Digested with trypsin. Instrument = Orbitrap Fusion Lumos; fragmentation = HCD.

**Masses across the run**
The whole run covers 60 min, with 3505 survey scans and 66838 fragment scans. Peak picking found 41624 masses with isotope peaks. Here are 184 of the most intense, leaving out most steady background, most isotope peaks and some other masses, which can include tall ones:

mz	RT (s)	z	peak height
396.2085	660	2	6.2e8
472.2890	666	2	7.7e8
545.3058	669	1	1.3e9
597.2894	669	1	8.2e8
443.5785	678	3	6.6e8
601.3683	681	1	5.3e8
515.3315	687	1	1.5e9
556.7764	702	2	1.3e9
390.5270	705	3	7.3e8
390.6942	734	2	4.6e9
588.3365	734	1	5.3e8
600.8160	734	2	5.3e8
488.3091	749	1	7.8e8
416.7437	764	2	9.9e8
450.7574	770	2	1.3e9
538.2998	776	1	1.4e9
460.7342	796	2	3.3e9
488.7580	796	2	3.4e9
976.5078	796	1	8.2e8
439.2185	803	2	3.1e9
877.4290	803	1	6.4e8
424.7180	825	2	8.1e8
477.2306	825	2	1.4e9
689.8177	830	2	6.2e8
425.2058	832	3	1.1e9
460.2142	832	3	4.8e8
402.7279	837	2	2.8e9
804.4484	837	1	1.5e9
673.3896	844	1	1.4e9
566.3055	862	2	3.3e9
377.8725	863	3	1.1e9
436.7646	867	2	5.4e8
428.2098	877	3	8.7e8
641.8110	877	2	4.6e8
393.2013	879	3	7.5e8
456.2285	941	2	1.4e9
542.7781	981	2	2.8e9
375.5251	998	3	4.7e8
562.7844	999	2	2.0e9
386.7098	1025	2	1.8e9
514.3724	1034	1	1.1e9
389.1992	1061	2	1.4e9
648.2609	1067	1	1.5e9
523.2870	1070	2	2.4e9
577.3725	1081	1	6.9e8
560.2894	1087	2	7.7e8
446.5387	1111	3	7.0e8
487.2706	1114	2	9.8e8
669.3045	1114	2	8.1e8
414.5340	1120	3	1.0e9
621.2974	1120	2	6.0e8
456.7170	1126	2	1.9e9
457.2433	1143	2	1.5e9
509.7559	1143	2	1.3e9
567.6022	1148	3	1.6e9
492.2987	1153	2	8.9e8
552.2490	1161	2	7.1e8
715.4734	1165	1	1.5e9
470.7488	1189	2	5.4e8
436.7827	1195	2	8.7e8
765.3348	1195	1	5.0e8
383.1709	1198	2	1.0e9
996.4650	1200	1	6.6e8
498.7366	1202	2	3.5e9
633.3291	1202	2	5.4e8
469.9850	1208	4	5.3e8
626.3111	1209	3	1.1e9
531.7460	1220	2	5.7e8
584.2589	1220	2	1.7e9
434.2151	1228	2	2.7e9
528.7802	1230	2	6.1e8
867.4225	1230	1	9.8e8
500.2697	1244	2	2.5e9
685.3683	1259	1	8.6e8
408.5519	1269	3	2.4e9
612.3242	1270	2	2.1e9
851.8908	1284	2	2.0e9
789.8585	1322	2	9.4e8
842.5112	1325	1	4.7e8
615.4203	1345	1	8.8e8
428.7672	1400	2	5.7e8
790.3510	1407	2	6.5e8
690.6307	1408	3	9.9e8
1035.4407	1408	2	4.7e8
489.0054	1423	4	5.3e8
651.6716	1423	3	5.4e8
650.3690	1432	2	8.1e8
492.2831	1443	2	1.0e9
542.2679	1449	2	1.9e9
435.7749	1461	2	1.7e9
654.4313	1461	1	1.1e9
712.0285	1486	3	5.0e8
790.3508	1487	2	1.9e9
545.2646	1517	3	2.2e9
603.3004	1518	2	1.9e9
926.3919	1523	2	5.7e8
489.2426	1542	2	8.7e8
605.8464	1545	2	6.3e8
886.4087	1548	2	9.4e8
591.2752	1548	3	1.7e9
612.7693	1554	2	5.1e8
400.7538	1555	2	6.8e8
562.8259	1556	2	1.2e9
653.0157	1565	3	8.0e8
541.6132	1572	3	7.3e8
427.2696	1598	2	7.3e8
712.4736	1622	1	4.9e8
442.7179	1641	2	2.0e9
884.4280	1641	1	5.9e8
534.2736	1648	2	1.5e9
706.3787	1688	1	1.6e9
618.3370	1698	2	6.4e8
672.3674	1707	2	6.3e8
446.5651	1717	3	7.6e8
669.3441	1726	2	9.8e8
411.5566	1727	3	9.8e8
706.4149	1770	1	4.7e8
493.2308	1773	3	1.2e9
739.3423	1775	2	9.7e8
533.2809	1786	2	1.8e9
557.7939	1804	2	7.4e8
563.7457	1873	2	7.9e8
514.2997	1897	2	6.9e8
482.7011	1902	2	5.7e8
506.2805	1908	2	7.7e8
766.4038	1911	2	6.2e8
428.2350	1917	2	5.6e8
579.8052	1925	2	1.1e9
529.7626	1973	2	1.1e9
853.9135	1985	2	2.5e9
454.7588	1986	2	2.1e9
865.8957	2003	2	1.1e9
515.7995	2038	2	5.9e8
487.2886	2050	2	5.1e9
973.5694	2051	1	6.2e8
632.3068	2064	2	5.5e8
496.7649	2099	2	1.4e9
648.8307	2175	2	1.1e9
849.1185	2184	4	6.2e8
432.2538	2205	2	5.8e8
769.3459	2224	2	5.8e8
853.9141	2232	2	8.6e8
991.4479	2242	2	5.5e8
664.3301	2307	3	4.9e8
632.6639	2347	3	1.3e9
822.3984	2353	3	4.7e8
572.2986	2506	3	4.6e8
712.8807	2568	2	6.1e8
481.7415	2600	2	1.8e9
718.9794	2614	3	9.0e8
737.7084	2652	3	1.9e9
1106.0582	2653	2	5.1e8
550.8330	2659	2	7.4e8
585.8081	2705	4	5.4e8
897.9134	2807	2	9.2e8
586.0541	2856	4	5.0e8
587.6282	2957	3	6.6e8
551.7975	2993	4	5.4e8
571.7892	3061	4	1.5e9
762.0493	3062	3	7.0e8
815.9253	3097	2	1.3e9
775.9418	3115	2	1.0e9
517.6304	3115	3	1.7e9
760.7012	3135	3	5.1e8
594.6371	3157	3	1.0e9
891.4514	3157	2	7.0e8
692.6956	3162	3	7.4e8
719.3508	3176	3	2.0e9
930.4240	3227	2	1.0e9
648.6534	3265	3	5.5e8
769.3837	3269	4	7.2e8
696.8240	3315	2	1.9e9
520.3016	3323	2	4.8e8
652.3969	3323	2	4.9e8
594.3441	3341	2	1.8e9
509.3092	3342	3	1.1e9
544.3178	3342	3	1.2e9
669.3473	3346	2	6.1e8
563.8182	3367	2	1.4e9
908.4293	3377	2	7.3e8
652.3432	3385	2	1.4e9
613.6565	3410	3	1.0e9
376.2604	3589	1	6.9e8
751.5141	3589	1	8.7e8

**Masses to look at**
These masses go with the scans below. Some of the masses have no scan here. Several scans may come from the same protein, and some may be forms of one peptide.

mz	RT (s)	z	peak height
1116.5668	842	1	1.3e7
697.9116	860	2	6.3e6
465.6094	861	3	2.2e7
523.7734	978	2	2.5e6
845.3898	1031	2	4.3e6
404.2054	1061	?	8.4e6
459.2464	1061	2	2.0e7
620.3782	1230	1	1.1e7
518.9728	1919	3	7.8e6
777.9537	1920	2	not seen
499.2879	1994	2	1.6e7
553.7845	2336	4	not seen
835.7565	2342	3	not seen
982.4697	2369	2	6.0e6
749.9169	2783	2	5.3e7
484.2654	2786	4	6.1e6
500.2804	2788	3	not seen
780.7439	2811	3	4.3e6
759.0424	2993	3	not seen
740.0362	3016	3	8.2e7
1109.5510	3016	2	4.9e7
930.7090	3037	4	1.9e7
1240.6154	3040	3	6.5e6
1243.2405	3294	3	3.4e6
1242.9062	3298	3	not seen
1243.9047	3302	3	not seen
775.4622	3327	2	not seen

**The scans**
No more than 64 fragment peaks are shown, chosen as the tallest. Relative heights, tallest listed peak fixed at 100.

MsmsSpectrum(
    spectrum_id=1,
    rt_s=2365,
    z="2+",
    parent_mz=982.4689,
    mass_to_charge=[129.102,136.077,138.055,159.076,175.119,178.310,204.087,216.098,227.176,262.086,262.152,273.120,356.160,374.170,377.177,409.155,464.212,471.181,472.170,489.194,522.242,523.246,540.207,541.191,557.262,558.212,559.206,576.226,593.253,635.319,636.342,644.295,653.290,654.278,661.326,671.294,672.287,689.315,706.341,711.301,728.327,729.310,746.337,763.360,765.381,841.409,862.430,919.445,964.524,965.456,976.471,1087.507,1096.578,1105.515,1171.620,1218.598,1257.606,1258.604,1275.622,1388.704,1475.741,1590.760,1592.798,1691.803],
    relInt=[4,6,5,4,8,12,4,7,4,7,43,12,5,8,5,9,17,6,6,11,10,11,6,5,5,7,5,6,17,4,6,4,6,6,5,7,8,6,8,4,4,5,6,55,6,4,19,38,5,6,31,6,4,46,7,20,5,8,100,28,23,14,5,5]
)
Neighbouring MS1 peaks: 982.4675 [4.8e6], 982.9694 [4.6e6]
Shortlist:
1. TGNTDSLGLENVGLESDSR (prob. 99%)
Identified fragments:
y12	1275.622
y7	763.360
y10	1105.515
y2	262.152
y9	976.471
y13	1388.704
y14	1475.741
y11	1218.598
y8	862.430
y5	593.253
y4	464.212
y15	1590.760
b3	273.120
b5	489.194
b4	374.170
y1	175.119
b7-NH3	672.287
b13	1258.604
y6	706.341
internal NT	216.098
b6-H2O	558.212
b5-H2O	471.181
y10-H2O	1087.507
b7	689.315
b8	746.337
b6	576.226
b5-NH3	472.170
b6-NH3	559.206
y3	377.177
b8-NH3	729.310
y12-H2O	1257.606
b4-H2O	356.160
y16	1691.803
b8-H2O	728.327
b2	159.076
b9-H2O	841.409

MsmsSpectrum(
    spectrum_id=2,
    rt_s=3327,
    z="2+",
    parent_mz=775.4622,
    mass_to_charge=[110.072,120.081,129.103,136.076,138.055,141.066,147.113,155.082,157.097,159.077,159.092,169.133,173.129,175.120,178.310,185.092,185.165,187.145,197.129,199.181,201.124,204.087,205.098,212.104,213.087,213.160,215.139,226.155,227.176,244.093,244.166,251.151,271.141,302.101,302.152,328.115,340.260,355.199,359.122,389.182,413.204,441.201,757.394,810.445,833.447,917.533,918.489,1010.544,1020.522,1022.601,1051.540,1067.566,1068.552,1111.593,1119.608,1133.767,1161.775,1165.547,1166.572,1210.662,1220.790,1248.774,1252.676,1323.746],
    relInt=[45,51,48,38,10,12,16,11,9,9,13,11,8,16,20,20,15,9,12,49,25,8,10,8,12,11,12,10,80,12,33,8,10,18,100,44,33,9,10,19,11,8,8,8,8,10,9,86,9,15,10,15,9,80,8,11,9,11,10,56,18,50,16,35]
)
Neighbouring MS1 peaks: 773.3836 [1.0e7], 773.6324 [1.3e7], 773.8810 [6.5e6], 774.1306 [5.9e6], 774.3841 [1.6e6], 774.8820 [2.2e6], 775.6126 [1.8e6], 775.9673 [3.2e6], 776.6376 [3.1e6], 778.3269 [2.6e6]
Shortlist:
1. LLLVTPRPGTLSPW (prob. 99%)
Identified fragments:
y2	302.152
y9	1010.544
b2	227.176
y10	1111.593
y11	1210.662
b12	1248.774
a2	199.181
y12	1323.746
b3	340.260
internal VT	201.124
internal SP	185.092
y3	389.182
internal LV-CO	185.165
imm(W)	159.092
internal TL	215.139
internal TL-H2O	197.129
internal GT-H2O	141.066
internal PG	155.082
internal LV	213.160
y1	205.098
internal GT	159.077
internal TL-CO	187.145
internal SP-CO	157.097
internal VT-CO	173.129
y7	757.394

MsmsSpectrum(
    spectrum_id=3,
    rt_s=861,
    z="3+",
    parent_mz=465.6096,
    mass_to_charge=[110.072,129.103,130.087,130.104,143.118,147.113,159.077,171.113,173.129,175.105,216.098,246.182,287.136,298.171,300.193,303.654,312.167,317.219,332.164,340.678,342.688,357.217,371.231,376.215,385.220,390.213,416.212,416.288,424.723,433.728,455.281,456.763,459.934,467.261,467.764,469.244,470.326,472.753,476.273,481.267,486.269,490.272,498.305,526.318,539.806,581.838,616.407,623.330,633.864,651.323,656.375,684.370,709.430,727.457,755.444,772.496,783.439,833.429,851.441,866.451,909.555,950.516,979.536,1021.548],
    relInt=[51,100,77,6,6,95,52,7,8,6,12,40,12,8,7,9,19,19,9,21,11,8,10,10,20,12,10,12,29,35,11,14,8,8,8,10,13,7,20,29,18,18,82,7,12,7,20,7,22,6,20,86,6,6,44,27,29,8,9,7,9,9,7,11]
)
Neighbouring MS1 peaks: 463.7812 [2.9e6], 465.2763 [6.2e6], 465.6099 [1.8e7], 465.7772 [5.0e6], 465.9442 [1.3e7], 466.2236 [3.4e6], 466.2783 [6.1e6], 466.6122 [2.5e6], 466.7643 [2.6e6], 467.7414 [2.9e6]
Shortlist:
1. KSQAAHGVSIVAVK (prob. 99%)
Identified fragments:
y1-H2O	129.103
y1	147.113
y1-NH3	130.087
imm(H)	110.072
y2	246.182
b9^2+	433.728
b10-H2O^2+	481.267
b9-H2O^2+	424.723
y8	772.496
y13^2+	633.864
b7^2+	340.678
y6	616.407
b6^2+	312.167
y3	317.219
b10^2+	490.272
b5	486.269
internal SQ	216.098
y4	416.288
internal SQA	287.136
b8^2+	390.213
b11^2+	539.806
y9^2+	455.281
b5-NH3	469.244
internal SIVA	371.231
y9	909.555
b6-NH3^2+	303.654
b7-NH3^2+	332.164
p-NH3^3+	459.934
internal GVSI	357.217
y3-NH3	300.193
b9	866.451
internal VA	171.113
b6	623.330
y12-NH3^2+	581.838
b10	979.536
y11^2+	526.318
internal VA-CO	143.118

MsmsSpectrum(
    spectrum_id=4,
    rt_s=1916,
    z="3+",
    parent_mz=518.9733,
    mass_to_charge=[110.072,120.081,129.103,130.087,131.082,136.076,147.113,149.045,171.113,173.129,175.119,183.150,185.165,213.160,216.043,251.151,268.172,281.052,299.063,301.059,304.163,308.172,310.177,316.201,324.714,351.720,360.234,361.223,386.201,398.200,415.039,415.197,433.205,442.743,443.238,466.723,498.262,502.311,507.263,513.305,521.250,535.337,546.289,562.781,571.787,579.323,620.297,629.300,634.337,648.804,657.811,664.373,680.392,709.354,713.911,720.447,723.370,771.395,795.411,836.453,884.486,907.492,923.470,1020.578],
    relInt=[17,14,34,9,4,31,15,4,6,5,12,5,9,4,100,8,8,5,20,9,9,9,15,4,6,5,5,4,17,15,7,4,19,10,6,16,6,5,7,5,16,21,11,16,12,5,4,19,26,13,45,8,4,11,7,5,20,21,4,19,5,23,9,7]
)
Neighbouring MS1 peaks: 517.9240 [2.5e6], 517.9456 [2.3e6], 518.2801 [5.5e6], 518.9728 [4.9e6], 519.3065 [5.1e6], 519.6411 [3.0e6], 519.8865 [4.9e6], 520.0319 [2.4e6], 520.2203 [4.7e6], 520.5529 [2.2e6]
Shortlist:
1. KVIGHLALGNLEYK (prob. 99%)
Identified fragments:
y1-H2O	129.103
imm(Y)	136.076
y8	907.492
b5	535.337
y6	723.370
y7	836.453
imm(H)	110.072
y2	310.177
y1	147.113
internal IGH	308.172
y1-NH3	130.087
y12^2+	664.373
b5^2+	268.172
y9	1020.578
y13^2+	713.911
b6^2+	324.714
b7^2+	360.234
y10^2+	579.323
b7-NH3^2+	351.720
b10^2+	502.311
b6-NH3^2+	316.201

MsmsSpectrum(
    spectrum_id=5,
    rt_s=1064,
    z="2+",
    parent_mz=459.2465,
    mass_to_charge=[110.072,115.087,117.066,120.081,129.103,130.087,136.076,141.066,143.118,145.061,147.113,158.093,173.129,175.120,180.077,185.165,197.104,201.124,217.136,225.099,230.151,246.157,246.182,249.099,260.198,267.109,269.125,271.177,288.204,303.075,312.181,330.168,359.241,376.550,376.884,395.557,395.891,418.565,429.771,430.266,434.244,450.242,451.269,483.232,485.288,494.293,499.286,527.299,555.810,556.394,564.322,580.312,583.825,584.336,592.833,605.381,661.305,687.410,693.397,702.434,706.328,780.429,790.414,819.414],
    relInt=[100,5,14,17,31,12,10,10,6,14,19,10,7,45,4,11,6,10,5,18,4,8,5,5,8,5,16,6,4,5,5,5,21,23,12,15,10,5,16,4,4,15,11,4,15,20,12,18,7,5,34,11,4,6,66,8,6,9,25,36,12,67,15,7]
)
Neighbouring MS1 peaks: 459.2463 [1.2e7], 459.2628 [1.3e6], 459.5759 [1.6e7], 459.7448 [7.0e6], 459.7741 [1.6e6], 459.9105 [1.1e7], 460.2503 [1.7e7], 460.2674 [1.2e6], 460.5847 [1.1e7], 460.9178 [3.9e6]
Shortlist:
1. HSIEYLR (prob. 99%)
Identified fragments:
imm(H)	110.072
y6	780.429
y1	175.120
y5	693.397
b2	225.099
p-H2O^2+	450.242
y4	580.312
y3	451.269
imm(Y)	136.076
y1-NH3	158.093
a2	197.104
y2-NH3	271.177
internal SIE	330.168
y2	288.204
y3-NH3	434.244

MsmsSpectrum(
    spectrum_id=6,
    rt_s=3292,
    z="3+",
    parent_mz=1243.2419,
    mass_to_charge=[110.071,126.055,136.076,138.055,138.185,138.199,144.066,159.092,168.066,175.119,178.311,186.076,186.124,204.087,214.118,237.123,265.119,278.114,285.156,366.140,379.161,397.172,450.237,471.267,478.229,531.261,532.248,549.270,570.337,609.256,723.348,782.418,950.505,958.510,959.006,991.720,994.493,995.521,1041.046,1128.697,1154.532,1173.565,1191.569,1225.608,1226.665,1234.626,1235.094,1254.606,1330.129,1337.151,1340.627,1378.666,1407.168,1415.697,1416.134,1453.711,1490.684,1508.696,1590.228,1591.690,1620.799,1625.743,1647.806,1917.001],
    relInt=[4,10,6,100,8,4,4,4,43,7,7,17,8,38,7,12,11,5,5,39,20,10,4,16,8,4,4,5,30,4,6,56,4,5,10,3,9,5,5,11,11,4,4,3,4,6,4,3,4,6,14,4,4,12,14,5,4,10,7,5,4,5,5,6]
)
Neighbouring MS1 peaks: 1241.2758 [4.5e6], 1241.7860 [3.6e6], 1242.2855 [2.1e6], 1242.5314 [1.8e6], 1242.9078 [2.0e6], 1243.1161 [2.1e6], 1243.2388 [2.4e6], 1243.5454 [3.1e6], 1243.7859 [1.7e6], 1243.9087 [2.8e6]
Shortlist:
1. TYNVAYWGNNYYDVN(deam)ELGHISVC(cam)PDPDVPQAR (prob. 70%)
2. TYNVAYWGNN(deam)YYDVNELGHISVC(cam)PDPDVPQAR (prob. 10%)
Localization is not certain.
Identified fragments (best match):
y7	782.418
y5	570.337
b3	379.161
y4	471.267
y12	1340.627
b24^2+	1416.134
a2	237.123
y10	1154.532
b2	265.119
y26^2+	1508.696
y9	994.493
b4	478.229
y27^2+	1590.228
y1	175.119
imm(Y)	136.076
internal NVA	285.156
y15	1647.806
b5	549.270
y28^2+	1625.743
y13	1453.711
b5-NH3	532.248
y23^2+	1330.129
y21^2+	1191.569
b5-H2O	531.261
imm(W)	159.092
imm(H)	110.071
a4	450.237

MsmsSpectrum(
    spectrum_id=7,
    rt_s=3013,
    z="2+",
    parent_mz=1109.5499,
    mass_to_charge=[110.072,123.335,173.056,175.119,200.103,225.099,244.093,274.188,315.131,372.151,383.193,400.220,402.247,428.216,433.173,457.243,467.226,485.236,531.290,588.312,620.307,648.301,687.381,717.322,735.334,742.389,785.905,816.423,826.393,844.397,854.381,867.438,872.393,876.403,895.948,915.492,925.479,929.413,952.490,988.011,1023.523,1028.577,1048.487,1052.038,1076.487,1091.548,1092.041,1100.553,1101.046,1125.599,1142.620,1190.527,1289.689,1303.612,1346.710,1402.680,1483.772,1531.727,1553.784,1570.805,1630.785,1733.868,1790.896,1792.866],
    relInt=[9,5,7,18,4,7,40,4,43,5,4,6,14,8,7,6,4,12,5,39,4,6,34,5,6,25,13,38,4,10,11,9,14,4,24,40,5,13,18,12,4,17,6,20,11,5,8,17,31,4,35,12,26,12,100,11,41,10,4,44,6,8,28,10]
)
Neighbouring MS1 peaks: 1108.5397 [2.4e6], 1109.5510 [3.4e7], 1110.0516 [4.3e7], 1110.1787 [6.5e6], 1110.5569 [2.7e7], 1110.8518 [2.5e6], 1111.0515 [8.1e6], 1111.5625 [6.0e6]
Shortlist:
1. DGAALGYSHGFNIVEVGEQVR (prob. 99%)
Identified fragments:
y12	1346.710
y14	1570.805
b4	315.131
y13	1483.772
y8	915.492
b3	244.093
y5	588.312
y7	816.423
y10	1142.620
y6	687.381
p-NH3^2+	1101.046
y16	1790.896
y11	1289.689
y13^2+	742.389
y16^2+	895.948
y20^2+	1052.038
y17^2+	952.490
y1	175.119
y9	1028.577
p-H2O^2+	1100.553
y3	402.247
b9	872.393
y14^2+	785.905
b10	929.413
y18^2+	988.011
b13	1303.612
b6	485.236
b12	1190.527
b9-H2O	854.381
b11	1076.487
b14	1402.680
a9	844.397
b15	1531.727
imm(H)	110.072
y15^2+	867.438
y15	1733.868
b5	428.216
b2	173.056
internal SH	225.099
b16	1630.785
a11	1048.487
b7	648.301
b8	735.334
a6	457.243
a5	400.220
b8-H2O	717.322
y4	531.290
y19^2+	1023.523
y2	274.188
b6-H2O	467.226
y14-NH3	1553.784
internal GAA	200.103
y10-NH3	1125.599
a7	620.307

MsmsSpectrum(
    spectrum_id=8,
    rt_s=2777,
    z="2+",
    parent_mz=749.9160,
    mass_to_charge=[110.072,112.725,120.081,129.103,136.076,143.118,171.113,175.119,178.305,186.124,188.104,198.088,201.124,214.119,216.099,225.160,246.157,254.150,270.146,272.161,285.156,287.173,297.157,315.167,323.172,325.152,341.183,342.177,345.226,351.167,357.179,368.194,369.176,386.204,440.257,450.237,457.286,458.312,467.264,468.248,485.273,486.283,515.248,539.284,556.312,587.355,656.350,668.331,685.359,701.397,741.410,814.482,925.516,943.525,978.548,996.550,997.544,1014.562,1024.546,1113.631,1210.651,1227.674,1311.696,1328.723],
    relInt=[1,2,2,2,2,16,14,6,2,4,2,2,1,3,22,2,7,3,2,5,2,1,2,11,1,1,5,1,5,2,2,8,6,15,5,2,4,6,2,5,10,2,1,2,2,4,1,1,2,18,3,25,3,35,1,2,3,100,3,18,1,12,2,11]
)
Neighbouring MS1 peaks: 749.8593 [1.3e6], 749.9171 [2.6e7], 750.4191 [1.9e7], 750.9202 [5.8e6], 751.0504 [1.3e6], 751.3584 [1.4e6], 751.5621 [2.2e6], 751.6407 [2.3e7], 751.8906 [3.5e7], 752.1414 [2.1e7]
Shortlist:
1. AVTNVAELNELVAR (prob. 99%)
Identified fragments:
y9	1014.562
y8	943.525
y7	814.482
internal TN	216.099
y6	701.397
y10	1113.631
a2	143.118
b4	386.204
b2	171.113
y11	1227.674
internal VTN	315.167
y12	1328.723
b5	485.273
b4-H2O	368.194
y2	246.157
b4-NH3	369.176
y1	175.119
y4	458.312
b3	272.161
b5-NH3	468.248
y3	345.226
internal NV-CO	186.124
y5	587.355
b3-H2O	254.150
y9-NH3	997.544
internal NV	214.119
y8-H2O	925.516
p-NH3^2+	741.410
y12-NH3	1311.696
b6-NH3	539.284
internal TN-H2O	198.088
y9-H2O	996.550
internal VTN-H2O	297.157
internal NVA	285.156
b5-H2O	467.264
b7	685.359
internal TN-CO	188.104
internal ELN	357.179
b6	556.312
y12-NH3^2+	656.350
y11-NH3	1210.651
internal VT	201.124
b7-NH3	668.331

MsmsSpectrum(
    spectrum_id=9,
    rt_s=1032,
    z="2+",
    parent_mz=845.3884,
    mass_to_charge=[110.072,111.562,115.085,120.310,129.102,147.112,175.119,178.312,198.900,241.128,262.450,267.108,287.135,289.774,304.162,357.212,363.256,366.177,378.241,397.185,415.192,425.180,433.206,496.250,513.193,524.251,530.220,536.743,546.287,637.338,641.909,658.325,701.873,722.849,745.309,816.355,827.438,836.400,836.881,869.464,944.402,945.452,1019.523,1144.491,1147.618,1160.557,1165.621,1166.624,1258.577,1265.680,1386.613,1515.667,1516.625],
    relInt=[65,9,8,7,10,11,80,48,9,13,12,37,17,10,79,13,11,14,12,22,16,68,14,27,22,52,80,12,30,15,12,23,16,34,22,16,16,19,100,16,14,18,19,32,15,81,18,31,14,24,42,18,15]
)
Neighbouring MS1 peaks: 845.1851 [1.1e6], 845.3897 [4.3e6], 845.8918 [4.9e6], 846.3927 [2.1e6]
Shortlist:
1. REEDSQAQAEVE(me)ER (prob. 80%)
Identified fragments:
p-NH3^2+	836.881
y10	1160.557
y1	175.119
b4	530.220
y2	304.162
b12	1386.613
b10	1144.491
y4	546.287
b6	745.309
b4-NH3	513.193
b3-H2O	397.185
y8	945.452
b13	1515.667
y2-NH3	287.135
b3	415.192
b7	816.355
y13-NH3	1516.625
b8	944.402

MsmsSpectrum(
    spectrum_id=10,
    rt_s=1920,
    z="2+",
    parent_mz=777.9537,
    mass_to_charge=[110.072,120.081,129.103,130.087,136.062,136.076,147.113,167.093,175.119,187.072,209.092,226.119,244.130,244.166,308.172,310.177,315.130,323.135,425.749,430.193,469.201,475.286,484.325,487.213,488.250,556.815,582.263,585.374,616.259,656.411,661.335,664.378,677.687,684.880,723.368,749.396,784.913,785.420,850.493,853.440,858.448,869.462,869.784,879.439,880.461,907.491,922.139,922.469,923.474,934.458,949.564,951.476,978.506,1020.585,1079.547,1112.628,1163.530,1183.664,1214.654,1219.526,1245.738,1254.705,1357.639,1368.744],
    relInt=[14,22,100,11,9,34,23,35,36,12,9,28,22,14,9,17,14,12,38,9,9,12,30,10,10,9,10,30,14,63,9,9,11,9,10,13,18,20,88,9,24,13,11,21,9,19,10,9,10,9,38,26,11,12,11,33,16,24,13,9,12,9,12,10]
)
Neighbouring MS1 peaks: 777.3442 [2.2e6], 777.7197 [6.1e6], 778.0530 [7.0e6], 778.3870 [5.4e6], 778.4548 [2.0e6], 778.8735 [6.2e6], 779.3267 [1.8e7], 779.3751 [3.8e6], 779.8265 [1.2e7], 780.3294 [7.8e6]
Same neutral mass as scan 4, in a different charge state and at about the same time. Recurring here: that scan's y1, y2, y6, y8, y9 and y12^2+.
Shortlist:
1. KVIGHLALGNLEYK (prob. 90%)
Identified fragments:
y1-H2O	129.103
imm(Y)	136.076
y1	147.113
y8	907.491
y2	310.177
imm(H)	110.072
y11	1214.654
b12	1245.738
y9	1020.585
y1-NH3	130.087
y6	723.368
y12^2+	664.378
Likely co-fragmented peptide: AQDYTVEQLNYGR/2 at m/z 778.87, with y1 175.119, b3 315.130, y7 879.439, y8 978.506, y9 1079.547, y11 1357.639

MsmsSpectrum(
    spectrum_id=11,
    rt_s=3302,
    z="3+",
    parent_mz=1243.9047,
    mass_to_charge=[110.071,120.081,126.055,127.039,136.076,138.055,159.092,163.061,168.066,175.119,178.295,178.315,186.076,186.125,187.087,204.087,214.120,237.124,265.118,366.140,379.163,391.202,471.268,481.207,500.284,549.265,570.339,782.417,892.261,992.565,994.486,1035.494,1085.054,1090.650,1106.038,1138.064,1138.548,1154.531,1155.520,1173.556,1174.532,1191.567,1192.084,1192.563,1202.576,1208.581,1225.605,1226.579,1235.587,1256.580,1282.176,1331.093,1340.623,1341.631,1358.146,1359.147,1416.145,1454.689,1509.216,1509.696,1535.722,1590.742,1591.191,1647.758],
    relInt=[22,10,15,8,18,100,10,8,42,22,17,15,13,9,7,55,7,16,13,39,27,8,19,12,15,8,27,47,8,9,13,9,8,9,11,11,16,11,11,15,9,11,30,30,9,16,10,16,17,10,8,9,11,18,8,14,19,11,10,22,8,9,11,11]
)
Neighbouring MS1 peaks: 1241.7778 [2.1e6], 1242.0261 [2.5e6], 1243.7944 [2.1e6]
Shortlist:
1. TYNVAYWGNNYYDVN(deam)ELGHISVC(cam)PDPDVPQAR selected as M+2 (prob. 55%)
2. TYNVAYWGNNYYDVNELGHISVC(cam)PDPDVPQAR selected as M+3 (prob. 15%)
3. TYNVAYWGNN(deam)YYDVNELGHISVC(cam)PDPDVPQAR selected as M+2 (prob. 10%)
4. TYNVAYWGN(deam)NYYDVNELGHISVC(cam)PDPDVPQAR selected as M+2 (prob. 10%)
The extra dalton could be deamidation or an isotope peak.
Identified fragments (best match):
y7	782.417
y5	570.339
b3	379.163
imm(H)	110.071
y1	175.119
b24^2+	1416.145
y4	471.268
imm(Y)	136.076
y12 M+1	1341.631
y11-H2O	1235.587
a2	237.124
y9	994.486
b2	265.118
y12	1340.623
y21^2+	1191.567
y10	1154.531
imm(W)	159.092
b5	549.265

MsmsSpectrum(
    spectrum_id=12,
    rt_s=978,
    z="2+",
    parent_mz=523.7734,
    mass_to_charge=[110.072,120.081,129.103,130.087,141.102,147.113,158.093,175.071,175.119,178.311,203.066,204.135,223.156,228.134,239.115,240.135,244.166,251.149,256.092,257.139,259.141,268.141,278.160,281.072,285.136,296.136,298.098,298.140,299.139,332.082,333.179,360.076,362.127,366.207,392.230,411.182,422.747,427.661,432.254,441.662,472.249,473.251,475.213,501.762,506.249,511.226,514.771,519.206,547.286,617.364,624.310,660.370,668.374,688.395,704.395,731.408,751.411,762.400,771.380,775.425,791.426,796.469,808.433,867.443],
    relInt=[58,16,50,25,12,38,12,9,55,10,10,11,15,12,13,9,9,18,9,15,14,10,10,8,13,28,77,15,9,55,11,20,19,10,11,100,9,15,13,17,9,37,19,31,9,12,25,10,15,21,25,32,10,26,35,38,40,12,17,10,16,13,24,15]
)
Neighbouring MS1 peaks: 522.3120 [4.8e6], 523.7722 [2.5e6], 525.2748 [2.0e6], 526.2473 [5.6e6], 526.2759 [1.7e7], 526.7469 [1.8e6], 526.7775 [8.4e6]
Shortlist: unknown

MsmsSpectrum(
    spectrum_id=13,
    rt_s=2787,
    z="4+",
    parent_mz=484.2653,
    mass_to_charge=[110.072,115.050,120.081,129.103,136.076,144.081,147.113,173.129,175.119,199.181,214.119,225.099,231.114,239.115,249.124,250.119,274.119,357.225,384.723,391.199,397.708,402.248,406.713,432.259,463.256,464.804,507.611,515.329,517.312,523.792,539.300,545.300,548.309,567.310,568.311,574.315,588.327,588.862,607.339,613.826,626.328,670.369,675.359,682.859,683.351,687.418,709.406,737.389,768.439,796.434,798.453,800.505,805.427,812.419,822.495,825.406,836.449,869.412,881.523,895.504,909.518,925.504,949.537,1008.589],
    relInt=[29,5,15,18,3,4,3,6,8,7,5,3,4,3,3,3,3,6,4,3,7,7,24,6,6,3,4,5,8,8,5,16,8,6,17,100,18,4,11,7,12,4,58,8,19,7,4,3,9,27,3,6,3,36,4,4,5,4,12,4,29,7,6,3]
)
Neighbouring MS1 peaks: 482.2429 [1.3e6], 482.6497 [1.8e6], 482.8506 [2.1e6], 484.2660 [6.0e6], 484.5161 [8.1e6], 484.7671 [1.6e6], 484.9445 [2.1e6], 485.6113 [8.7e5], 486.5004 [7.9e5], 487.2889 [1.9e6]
Shortlist: unassigned

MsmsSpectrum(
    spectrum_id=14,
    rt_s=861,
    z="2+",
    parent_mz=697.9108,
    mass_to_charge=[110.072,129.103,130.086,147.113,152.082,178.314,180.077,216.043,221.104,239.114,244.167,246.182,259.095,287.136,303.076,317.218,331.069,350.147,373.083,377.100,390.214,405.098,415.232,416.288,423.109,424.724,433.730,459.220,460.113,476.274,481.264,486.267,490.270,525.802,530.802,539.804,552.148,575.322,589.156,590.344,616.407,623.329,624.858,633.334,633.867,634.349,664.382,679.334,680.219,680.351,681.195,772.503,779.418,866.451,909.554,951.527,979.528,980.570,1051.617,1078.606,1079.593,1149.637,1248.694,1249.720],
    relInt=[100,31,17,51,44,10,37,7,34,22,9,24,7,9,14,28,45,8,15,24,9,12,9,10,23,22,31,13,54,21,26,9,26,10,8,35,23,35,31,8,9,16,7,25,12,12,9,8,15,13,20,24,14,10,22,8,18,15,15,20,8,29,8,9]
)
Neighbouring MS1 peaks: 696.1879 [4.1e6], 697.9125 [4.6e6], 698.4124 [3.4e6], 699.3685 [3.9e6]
The same neutral mass as scan 3, at another charge and at about the same time. The peaks in common include that scan's y1, y2, y3, y4, y6, y8, y9 and y13^2+.
Shortlist:
1. KSQAAHGVSIVAVK (prob. 99%)
Identified fragments:
imm(H)	110.072
y1	147.113
b11^2+	539.804
b12^2+	575.322
y1-H2O	129.103
b9^2+	433.730
b12	1149.637
y3	317.218
b10^2+	490.270
b10-H2O^2+	481.264
y8	772.503
y2	246.182
y9	909.554
b9-H2O^2+	424.724
b11	1078.606
b10	979.528
y1-NH3	130.086
b6	623.329
y11	1051.617
b8	779.418
b7	680.351
y13^2+	633.867
y4	416.288
b9	866.451
internal SQA	287.136
b5	486.267
b8^2+	390.214
b4	415.232
y6	616.407
b11-H2O^2+	530.802
b13	1248.694
y12^2+	590.344
b13^2+	624.858

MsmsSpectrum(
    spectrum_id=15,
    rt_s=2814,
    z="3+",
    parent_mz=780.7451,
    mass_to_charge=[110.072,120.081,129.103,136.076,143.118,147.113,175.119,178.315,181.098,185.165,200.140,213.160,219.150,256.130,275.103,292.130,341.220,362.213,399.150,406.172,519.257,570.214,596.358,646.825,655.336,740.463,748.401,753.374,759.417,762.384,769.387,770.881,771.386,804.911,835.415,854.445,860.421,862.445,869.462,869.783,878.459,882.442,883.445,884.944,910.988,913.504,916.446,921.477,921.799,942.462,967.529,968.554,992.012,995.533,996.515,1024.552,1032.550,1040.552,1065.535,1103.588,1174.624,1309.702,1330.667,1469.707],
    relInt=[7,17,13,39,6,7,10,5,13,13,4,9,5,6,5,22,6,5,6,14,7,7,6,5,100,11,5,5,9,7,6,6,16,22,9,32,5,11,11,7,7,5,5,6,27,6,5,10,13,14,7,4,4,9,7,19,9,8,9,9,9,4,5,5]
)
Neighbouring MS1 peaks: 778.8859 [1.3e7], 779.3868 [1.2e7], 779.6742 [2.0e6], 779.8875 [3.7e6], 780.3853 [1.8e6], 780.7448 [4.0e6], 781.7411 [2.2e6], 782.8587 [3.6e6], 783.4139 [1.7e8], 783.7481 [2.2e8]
Shortlist:
1. YQNLLVAIDPNQDDQPALRR selected as M+1 (prob. 90%)
Identified fragments:
y11^2+	655.336
imm(Y)	136.076
y15^2+	854.445
y16^2+	910.988
b2	292.130
y14^2+	804.911
y18^2+	1024.552
b3	406.172
internal LV-CO	185.165
y1	175.119
internal LV	213.160
y17^2+	967.529
b4	519.257
internal PNQDD	570.214
internal NLL	341.220
y13^2+	769.387
y11-NH3^2+	646.825
b2-NH3	275.103

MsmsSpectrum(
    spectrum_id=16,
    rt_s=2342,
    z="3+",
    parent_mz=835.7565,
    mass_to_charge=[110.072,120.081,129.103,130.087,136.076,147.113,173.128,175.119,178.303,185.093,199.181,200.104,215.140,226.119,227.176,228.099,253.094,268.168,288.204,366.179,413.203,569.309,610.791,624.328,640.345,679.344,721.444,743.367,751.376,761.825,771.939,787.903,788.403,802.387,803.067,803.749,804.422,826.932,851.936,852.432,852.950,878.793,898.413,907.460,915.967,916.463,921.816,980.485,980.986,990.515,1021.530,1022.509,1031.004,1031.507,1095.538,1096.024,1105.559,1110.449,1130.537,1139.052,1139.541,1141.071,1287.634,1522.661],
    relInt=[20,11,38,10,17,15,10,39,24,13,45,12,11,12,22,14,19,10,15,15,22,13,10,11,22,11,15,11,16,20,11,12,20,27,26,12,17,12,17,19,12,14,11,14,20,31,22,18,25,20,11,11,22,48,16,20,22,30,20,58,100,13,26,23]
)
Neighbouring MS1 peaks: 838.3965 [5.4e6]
Shortlist:
1. LLSQ(deam)TEQQQAQSPLRDEFIDR selected as M+2 (prob. 45%)
2. LLSQTEQ(deam)QQAQSPLRDEFIDR selected as M+2 (prob. 25%)
3. LLSQTEQQ(deam)QAQSPLRDEFIDR selected as M+2 (prob. 10%)
Identified fragments (best match):
y19^2+	1139.052
y17^2+ M+1	1031.507
a2	199.181
y1	175.119
y15^2+ M+1	916.463
y16^2+ M+1	980.986
y17^2+	1031.004
b2	227.176
y15^2+	915.967
y19-NH3^2+	1130.537
y13^2+ M+1	788.403
y14^2+ M+1	852.432
y16^2+	980.485
y14^2+	851.936
y18^2+	1095.538
y15-NH3^2+	907.460
y13^2+	787.903
y10^2+	624.328
y5	679.344
imm(F)	120.081
y17-NH3^2+	1022.509

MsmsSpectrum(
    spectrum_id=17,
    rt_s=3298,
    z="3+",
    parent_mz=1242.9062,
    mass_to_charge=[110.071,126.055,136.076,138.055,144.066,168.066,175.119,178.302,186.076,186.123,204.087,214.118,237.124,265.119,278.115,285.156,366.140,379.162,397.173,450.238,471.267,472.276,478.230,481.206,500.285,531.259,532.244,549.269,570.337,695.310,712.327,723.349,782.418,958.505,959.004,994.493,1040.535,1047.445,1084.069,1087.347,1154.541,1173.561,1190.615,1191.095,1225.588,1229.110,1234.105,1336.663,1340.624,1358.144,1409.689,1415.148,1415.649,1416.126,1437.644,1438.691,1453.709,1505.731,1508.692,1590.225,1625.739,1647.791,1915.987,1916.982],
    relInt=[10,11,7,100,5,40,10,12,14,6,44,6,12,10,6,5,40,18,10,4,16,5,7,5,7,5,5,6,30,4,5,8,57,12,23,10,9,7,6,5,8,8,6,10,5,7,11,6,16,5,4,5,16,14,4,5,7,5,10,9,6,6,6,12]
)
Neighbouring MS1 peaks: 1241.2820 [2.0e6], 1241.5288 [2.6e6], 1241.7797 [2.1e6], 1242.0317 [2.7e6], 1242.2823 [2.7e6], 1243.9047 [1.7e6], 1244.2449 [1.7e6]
Shortlist:
1. TYNVAYWGNNYYDVNELGHISVC(cam)PDPDVPQAR (prob. 99%)
Identified fragments:
y7	782.418
y5	570.337
b3	379.162
b24^2+	1415.649
y4	471.267
y12	1340.624
a2	237.124
b2	265.119
y9	994.493
imm(H)	110.071
y1	175.119
y10	1154.541
imm(Y)	136.076
y13	1453.709
b4	478.230
b5	549.269
y15	1647.791
b5-NH3	532.244
internal NVA	285.156
b5-H2O	531.259
y25^2+	1415.148
b6	712.327
b6-NH3	695.310
a4	450.238

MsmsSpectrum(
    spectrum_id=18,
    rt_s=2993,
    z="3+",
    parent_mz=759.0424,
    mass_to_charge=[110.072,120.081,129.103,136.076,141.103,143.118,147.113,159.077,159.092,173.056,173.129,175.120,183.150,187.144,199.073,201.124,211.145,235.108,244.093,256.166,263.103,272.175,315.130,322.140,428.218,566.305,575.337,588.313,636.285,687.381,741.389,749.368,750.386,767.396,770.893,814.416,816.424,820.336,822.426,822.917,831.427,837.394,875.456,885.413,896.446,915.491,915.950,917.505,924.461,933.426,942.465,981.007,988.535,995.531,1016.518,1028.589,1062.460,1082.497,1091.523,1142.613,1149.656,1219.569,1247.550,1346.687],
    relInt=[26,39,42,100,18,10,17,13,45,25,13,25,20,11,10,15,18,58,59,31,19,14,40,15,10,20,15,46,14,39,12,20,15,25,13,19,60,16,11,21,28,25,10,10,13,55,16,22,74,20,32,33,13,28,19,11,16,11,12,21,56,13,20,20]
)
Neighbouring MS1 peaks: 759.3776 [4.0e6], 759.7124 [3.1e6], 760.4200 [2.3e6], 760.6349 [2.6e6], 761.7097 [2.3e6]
Against scan 7, this peptide measures about 57.02 Da heavier. Recurring here: scan 7's b5, y1, y5, y6, y7, y8, y9 and y10. Shifted by that mass, divided by the ion's charge: that scan's b12 to 1247.550, y13^2+ to 770.893, y14^2+ to 814.416, y16^2+ to 924.461, y17^2+ to 981.007.
Shortlist:
1. DGAALGYSH(cam)GFNIVEVGEQVR (prob. 70%)
Identified fragments:
imm(Y)	136.076
y16^2+	924.461
y7	816.424
b3	244.093
y8	915.491
y5	588.313
b4	315.130
imm(F)	120.081
y6	687.381
y17^2+	981.007
internal AAL	256.166
imm(H)	110.072
y1	175.120
b2	173.056
y10	1142.613
b12	1247.550
y18^2+	1016.518
y14^2+	814.416
y16-NH3^2+	915.950
y13^2+	770.893
y9	1028.589
b5	428.218

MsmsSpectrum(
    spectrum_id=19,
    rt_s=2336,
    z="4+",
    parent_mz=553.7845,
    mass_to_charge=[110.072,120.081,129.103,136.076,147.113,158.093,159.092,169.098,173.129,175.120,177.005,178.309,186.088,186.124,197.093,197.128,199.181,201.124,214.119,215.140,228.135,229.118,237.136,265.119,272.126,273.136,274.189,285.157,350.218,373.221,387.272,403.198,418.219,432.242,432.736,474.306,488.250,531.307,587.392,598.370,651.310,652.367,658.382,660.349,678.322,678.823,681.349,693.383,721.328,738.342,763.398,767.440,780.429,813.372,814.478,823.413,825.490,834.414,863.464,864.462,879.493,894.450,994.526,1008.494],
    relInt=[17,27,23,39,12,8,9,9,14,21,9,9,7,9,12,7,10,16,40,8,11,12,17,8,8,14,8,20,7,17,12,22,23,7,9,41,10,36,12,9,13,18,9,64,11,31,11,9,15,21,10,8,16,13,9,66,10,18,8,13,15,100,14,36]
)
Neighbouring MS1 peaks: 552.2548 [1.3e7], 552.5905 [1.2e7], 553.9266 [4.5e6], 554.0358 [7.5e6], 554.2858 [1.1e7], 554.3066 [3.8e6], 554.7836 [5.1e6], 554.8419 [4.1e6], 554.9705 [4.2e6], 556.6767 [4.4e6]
Shortlist:
1. VHLSSYFSHHTAEELSLVR (prob. 99%)
Identified fragments:
y4	474.306
imm(Y)	136.076
imm(F)	120.081
y1	175.120
b7	834.414
imm(H)	110.072
b2	237.136
b14^2+	813.372
y3	387.272
y5	587.392
y12-NH3^2+	681.349
y13^2+	763.398
y1-NH3	158.093
y2	274.189
b3	350.218

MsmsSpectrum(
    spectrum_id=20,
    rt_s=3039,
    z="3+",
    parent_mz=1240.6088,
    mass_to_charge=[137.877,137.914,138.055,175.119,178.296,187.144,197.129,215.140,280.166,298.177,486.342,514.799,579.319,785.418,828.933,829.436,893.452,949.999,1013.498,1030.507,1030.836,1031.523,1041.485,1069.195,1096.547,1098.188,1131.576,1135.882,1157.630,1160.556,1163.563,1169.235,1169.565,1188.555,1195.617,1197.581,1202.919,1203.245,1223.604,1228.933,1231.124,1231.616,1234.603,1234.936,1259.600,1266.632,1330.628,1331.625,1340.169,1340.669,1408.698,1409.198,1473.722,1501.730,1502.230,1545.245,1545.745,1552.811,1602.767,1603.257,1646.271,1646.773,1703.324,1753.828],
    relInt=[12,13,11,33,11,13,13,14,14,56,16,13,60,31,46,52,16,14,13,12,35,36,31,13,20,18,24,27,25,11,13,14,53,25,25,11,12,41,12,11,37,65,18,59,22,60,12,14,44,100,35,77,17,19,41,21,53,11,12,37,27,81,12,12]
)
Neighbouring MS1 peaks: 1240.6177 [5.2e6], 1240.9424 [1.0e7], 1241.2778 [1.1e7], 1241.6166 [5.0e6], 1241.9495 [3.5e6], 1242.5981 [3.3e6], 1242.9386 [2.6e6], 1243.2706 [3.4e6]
Shortlist:
1. ITTLSDSGEHFAAQAEYLESP(ox)AIDEREQEVLVR (prob. 70%)
Identified fragments:
y23^2+ M+1	1340.669
y29^2+ M+1	1646.773
y24^2+ M+1	1409.198
y21^2+ M+1	1231.616
y9^2+	579.319
y22^2+	1266.632
p-NH3^3+	1234.936
b3-H2O	298.177
y31^3+ M+1	1169.565
y27^2+ M+1	1545.745
y14^2+ M+1	829.436
y14^2+	828.933
y23^2+	1340.169
y26^2+ M+1	1502.230
y32^3+ M+1	1203.245
y28^2+ M+1	1603.257
y21^2+	1231.124
y17^2+	1031.523
y24^2+	1408.698
y1	175.119
y13^2+	785.418
b10	1041.485
y29^2+	1646.271
y9	1157.630
b11	1188.555
y19^2+	1131.576
b12	1259.600
y27^2+	1545.245
y26^2+	1501.730
p-H2O^3+	1234.603
y15^2+	893.452
y4	486.342
y16^2+	949.999
b13 M+1	1331.625
b2	215.140
y31^3+	1169.235
b2-H2O	197.129
a2	187.144
y8^2+	514.799
a10	1013.498
y32^3+	1202.919
y28^2+	1602.767
b13	1330.628
a11	1160.556
y13-NH3	1552.811

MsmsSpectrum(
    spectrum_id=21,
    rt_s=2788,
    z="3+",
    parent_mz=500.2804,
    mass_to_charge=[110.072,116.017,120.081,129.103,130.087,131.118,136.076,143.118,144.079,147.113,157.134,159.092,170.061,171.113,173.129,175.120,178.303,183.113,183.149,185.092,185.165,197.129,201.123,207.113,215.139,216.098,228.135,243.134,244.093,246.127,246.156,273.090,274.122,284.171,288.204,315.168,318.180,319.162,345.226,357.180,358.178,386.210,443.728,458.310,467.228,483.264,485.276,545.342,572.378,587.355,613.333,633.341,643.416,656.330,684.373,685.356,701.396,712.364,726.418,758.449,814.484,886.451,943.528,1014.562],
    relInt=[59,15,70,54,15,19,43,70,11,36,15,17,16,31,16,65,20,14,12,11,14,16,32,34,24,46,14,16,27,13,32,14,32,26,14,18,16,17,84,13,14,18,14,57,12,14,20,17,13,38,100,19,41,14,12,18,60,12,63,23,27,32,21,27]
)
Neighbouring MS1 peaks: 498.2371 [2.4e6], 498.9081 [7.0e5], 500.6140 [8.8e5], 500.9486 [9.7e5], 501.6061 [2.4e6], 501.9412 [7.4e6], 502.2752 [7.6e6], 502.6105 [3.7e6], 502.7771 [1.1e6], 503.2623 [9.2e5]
Same neutral mass as scan 8, at another charge and at about the same time. The peaks in common include scan 8's y2, y3, y4, y5, y6, y7, y8 and y9.
Shortlist:
1. AVTNVAELNELVAR (prob. 99%)
Identified fragments:
y3	345.226
a2	143.118
y1	175.120
y6	701.396
y4	458.310
y5	587.355
y2	246.156
b2	171.113
y9	1014.562
y7	814.484
y8	943.528
b5	485.276
internal VTN	315.168
b7	685.356
b4	386.210
internal ELN	357.180
y6-NH3	684.373

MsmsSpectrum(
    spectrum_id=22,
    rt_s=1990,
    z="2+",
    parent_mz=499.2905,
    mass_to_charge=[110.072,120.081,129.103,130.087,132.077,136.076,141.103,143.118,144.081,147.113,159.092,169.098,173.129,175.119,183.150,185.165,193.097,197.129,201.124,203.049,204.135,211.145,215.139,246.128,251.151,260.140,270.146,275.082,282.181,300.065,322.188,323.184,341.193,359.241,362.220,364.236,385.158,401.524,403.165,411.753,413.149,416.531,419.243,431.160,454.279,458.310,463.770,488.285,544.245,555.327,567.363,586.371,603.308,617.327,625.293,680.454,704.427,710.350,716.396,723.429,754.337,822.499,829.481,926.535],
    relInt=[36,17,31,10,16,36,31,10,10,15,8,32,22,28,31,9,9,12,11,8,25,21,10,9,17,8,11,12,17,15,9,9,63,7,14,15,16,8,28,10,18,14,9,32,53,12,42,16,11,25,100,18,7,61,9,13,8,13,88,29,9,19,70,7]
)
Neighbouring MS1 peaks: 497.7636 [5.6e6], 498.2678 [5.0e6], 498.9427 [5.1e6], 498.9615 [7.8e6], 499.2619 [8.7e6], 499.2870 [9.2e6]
Shortlist:
1. APLVEELAR (prob. 99%)
Identified fragments:
y6	716.396
y7	829.481
y5	617.327
y8^2+	463.770
b2	169.098
a2	141.103
y1	175.119
b3	282.181
y4	488.285
y3	359.241
y8	926.535
Likely co-fragmented peptide: NC(cam)ISTVVHQGLIR/3 at m/z 499.61, with b2 275.082, y4 458.310, y5 586.371, y6 723.429, y7 822.499

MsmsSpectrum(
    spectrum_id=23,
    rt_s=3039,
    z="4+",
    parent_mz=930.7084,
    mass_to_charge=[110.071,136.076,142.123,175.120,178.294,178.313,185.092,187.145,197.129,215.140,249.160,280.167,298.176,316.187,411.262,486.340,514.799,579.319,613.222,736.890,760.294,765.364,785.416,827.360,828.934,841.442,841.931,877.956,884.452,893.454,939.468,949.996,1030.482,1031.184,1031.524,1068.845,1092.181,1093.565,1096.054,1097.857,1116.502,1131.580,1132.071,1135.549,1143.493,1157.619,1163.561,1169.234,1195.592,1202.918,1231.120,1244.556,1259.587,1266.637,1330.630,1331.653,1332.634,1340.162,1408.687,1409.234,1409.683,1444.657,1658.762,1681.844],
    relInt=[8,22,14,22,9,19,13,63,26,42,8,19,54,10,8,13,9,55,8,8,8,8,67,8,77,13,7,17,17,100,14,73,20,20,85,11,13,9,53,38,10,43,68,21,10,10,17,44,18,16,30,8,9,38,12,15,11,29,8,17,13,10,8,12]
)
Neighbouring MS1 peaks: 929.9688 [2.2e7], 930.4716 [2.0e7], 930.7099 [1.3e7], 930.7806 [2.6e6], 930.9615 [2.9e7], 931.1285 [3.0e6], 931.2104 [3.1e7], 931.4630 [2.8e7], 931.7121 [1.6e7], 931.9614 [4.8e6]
Shortlist:
1. ITTLSDSGEHFAAQAEYLESP(ox)AIDEREQEVLVR (prob. 60%)
Identified fragments:
y15^2+	893.454
y17^2+	1031.524
y14^2+	828.934
y16^2+	949.996
y13^2+	785.416
a2	187.145
y9^2+	579.319
b3-H2O	298.176
y18^2+	1096.054
y31^3+	1169.234
y19^2+	1131.580
b2	215.140
y22^2+	1266.637
y29^3+	1097.857
y21^2+	1231.120
y23^2+	1340.162
b2-H2O	197.129
y1	175.120
imm(Y)	136.076
y30^3+	1135.549
y20^2+	1195.592
y15-H2O^2+	884.452
y32^3+	1202.918
y23-NH3^2+	1331.653
y24^3+	939.468
y4	486.340
internal P(ox)A	185.092
b13	1330.630
y28^3+	1068.845
y9	1157.619
b3	316.187
b12	1259.587
y8^2+	514.799
b15^2+	765.364
imm(H)	110.071
b16	1658.762
b4-H2O	411.262
y24^2+	1408.687

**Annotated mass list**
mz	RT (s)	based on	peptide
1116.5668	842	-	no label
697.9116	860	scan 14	KSQAAHGVSIVAVK
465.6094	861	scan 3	KSQAAHGVSIVAVK
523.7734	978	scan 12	no label
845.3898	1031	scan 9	REEDSQAQAEVE(me)ER (uncertain)
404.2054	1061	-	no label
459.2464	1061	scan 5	HSIEYLR
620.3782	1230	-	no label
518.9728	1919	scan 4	KVIGHLALGNLEYK
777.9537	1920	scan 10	KVIGHLALGNLEYK
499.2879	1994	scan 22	APLVEELAR
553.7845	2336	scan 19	VHLSSYFSHHTAEELSLVR
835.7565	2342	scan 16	LLSQ(deam)TEQQQAQSPLRDEFIDR selected as M+2 (uncertain)
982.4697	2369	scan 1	TGNTDSLGLENVGLESDSR
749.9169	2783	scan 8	AVTNVAELNELVAR
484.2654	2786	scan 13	no label
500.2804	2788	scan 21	AVTNVAELNELVAR
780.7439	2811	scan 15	YQNLLVAIDPNQDDQPALRR selected as M+1
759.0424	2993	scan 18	DGAALGYSH(cam)GFNIVEVGEQVR (uncertain)
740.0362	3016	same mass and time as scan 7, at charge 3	DGAALGYSHGFNIVEVGEQVR
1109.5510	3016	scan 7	DGAALGYSHGFNIVEVGEQVR
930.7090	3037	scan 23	ITTLSDSGEHFAAQAEYLESP(ox)AIDEREQEVLVR (uncertain)
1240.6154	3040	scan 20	ITTLSDSGEHFAAQAEYLESP(ox)AIDEREQEVLVR (uncertain)
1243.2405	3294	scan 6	TYNVAYWGNNYYDVN(deam)ELGHISVC(cam)PDPDVPQAR (uncertain)
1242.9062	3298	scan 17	TYNVAYWGNNYYDVNELGHISVC(cam)PDPDVPQAR
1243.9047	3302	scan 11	TYNVAYWGNNYYDVN(deam)ELGHISVC(cam)PDPDVPQAR selected as M+2 (uncertain)
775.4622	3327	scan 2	LLLVTPRPGTLSPW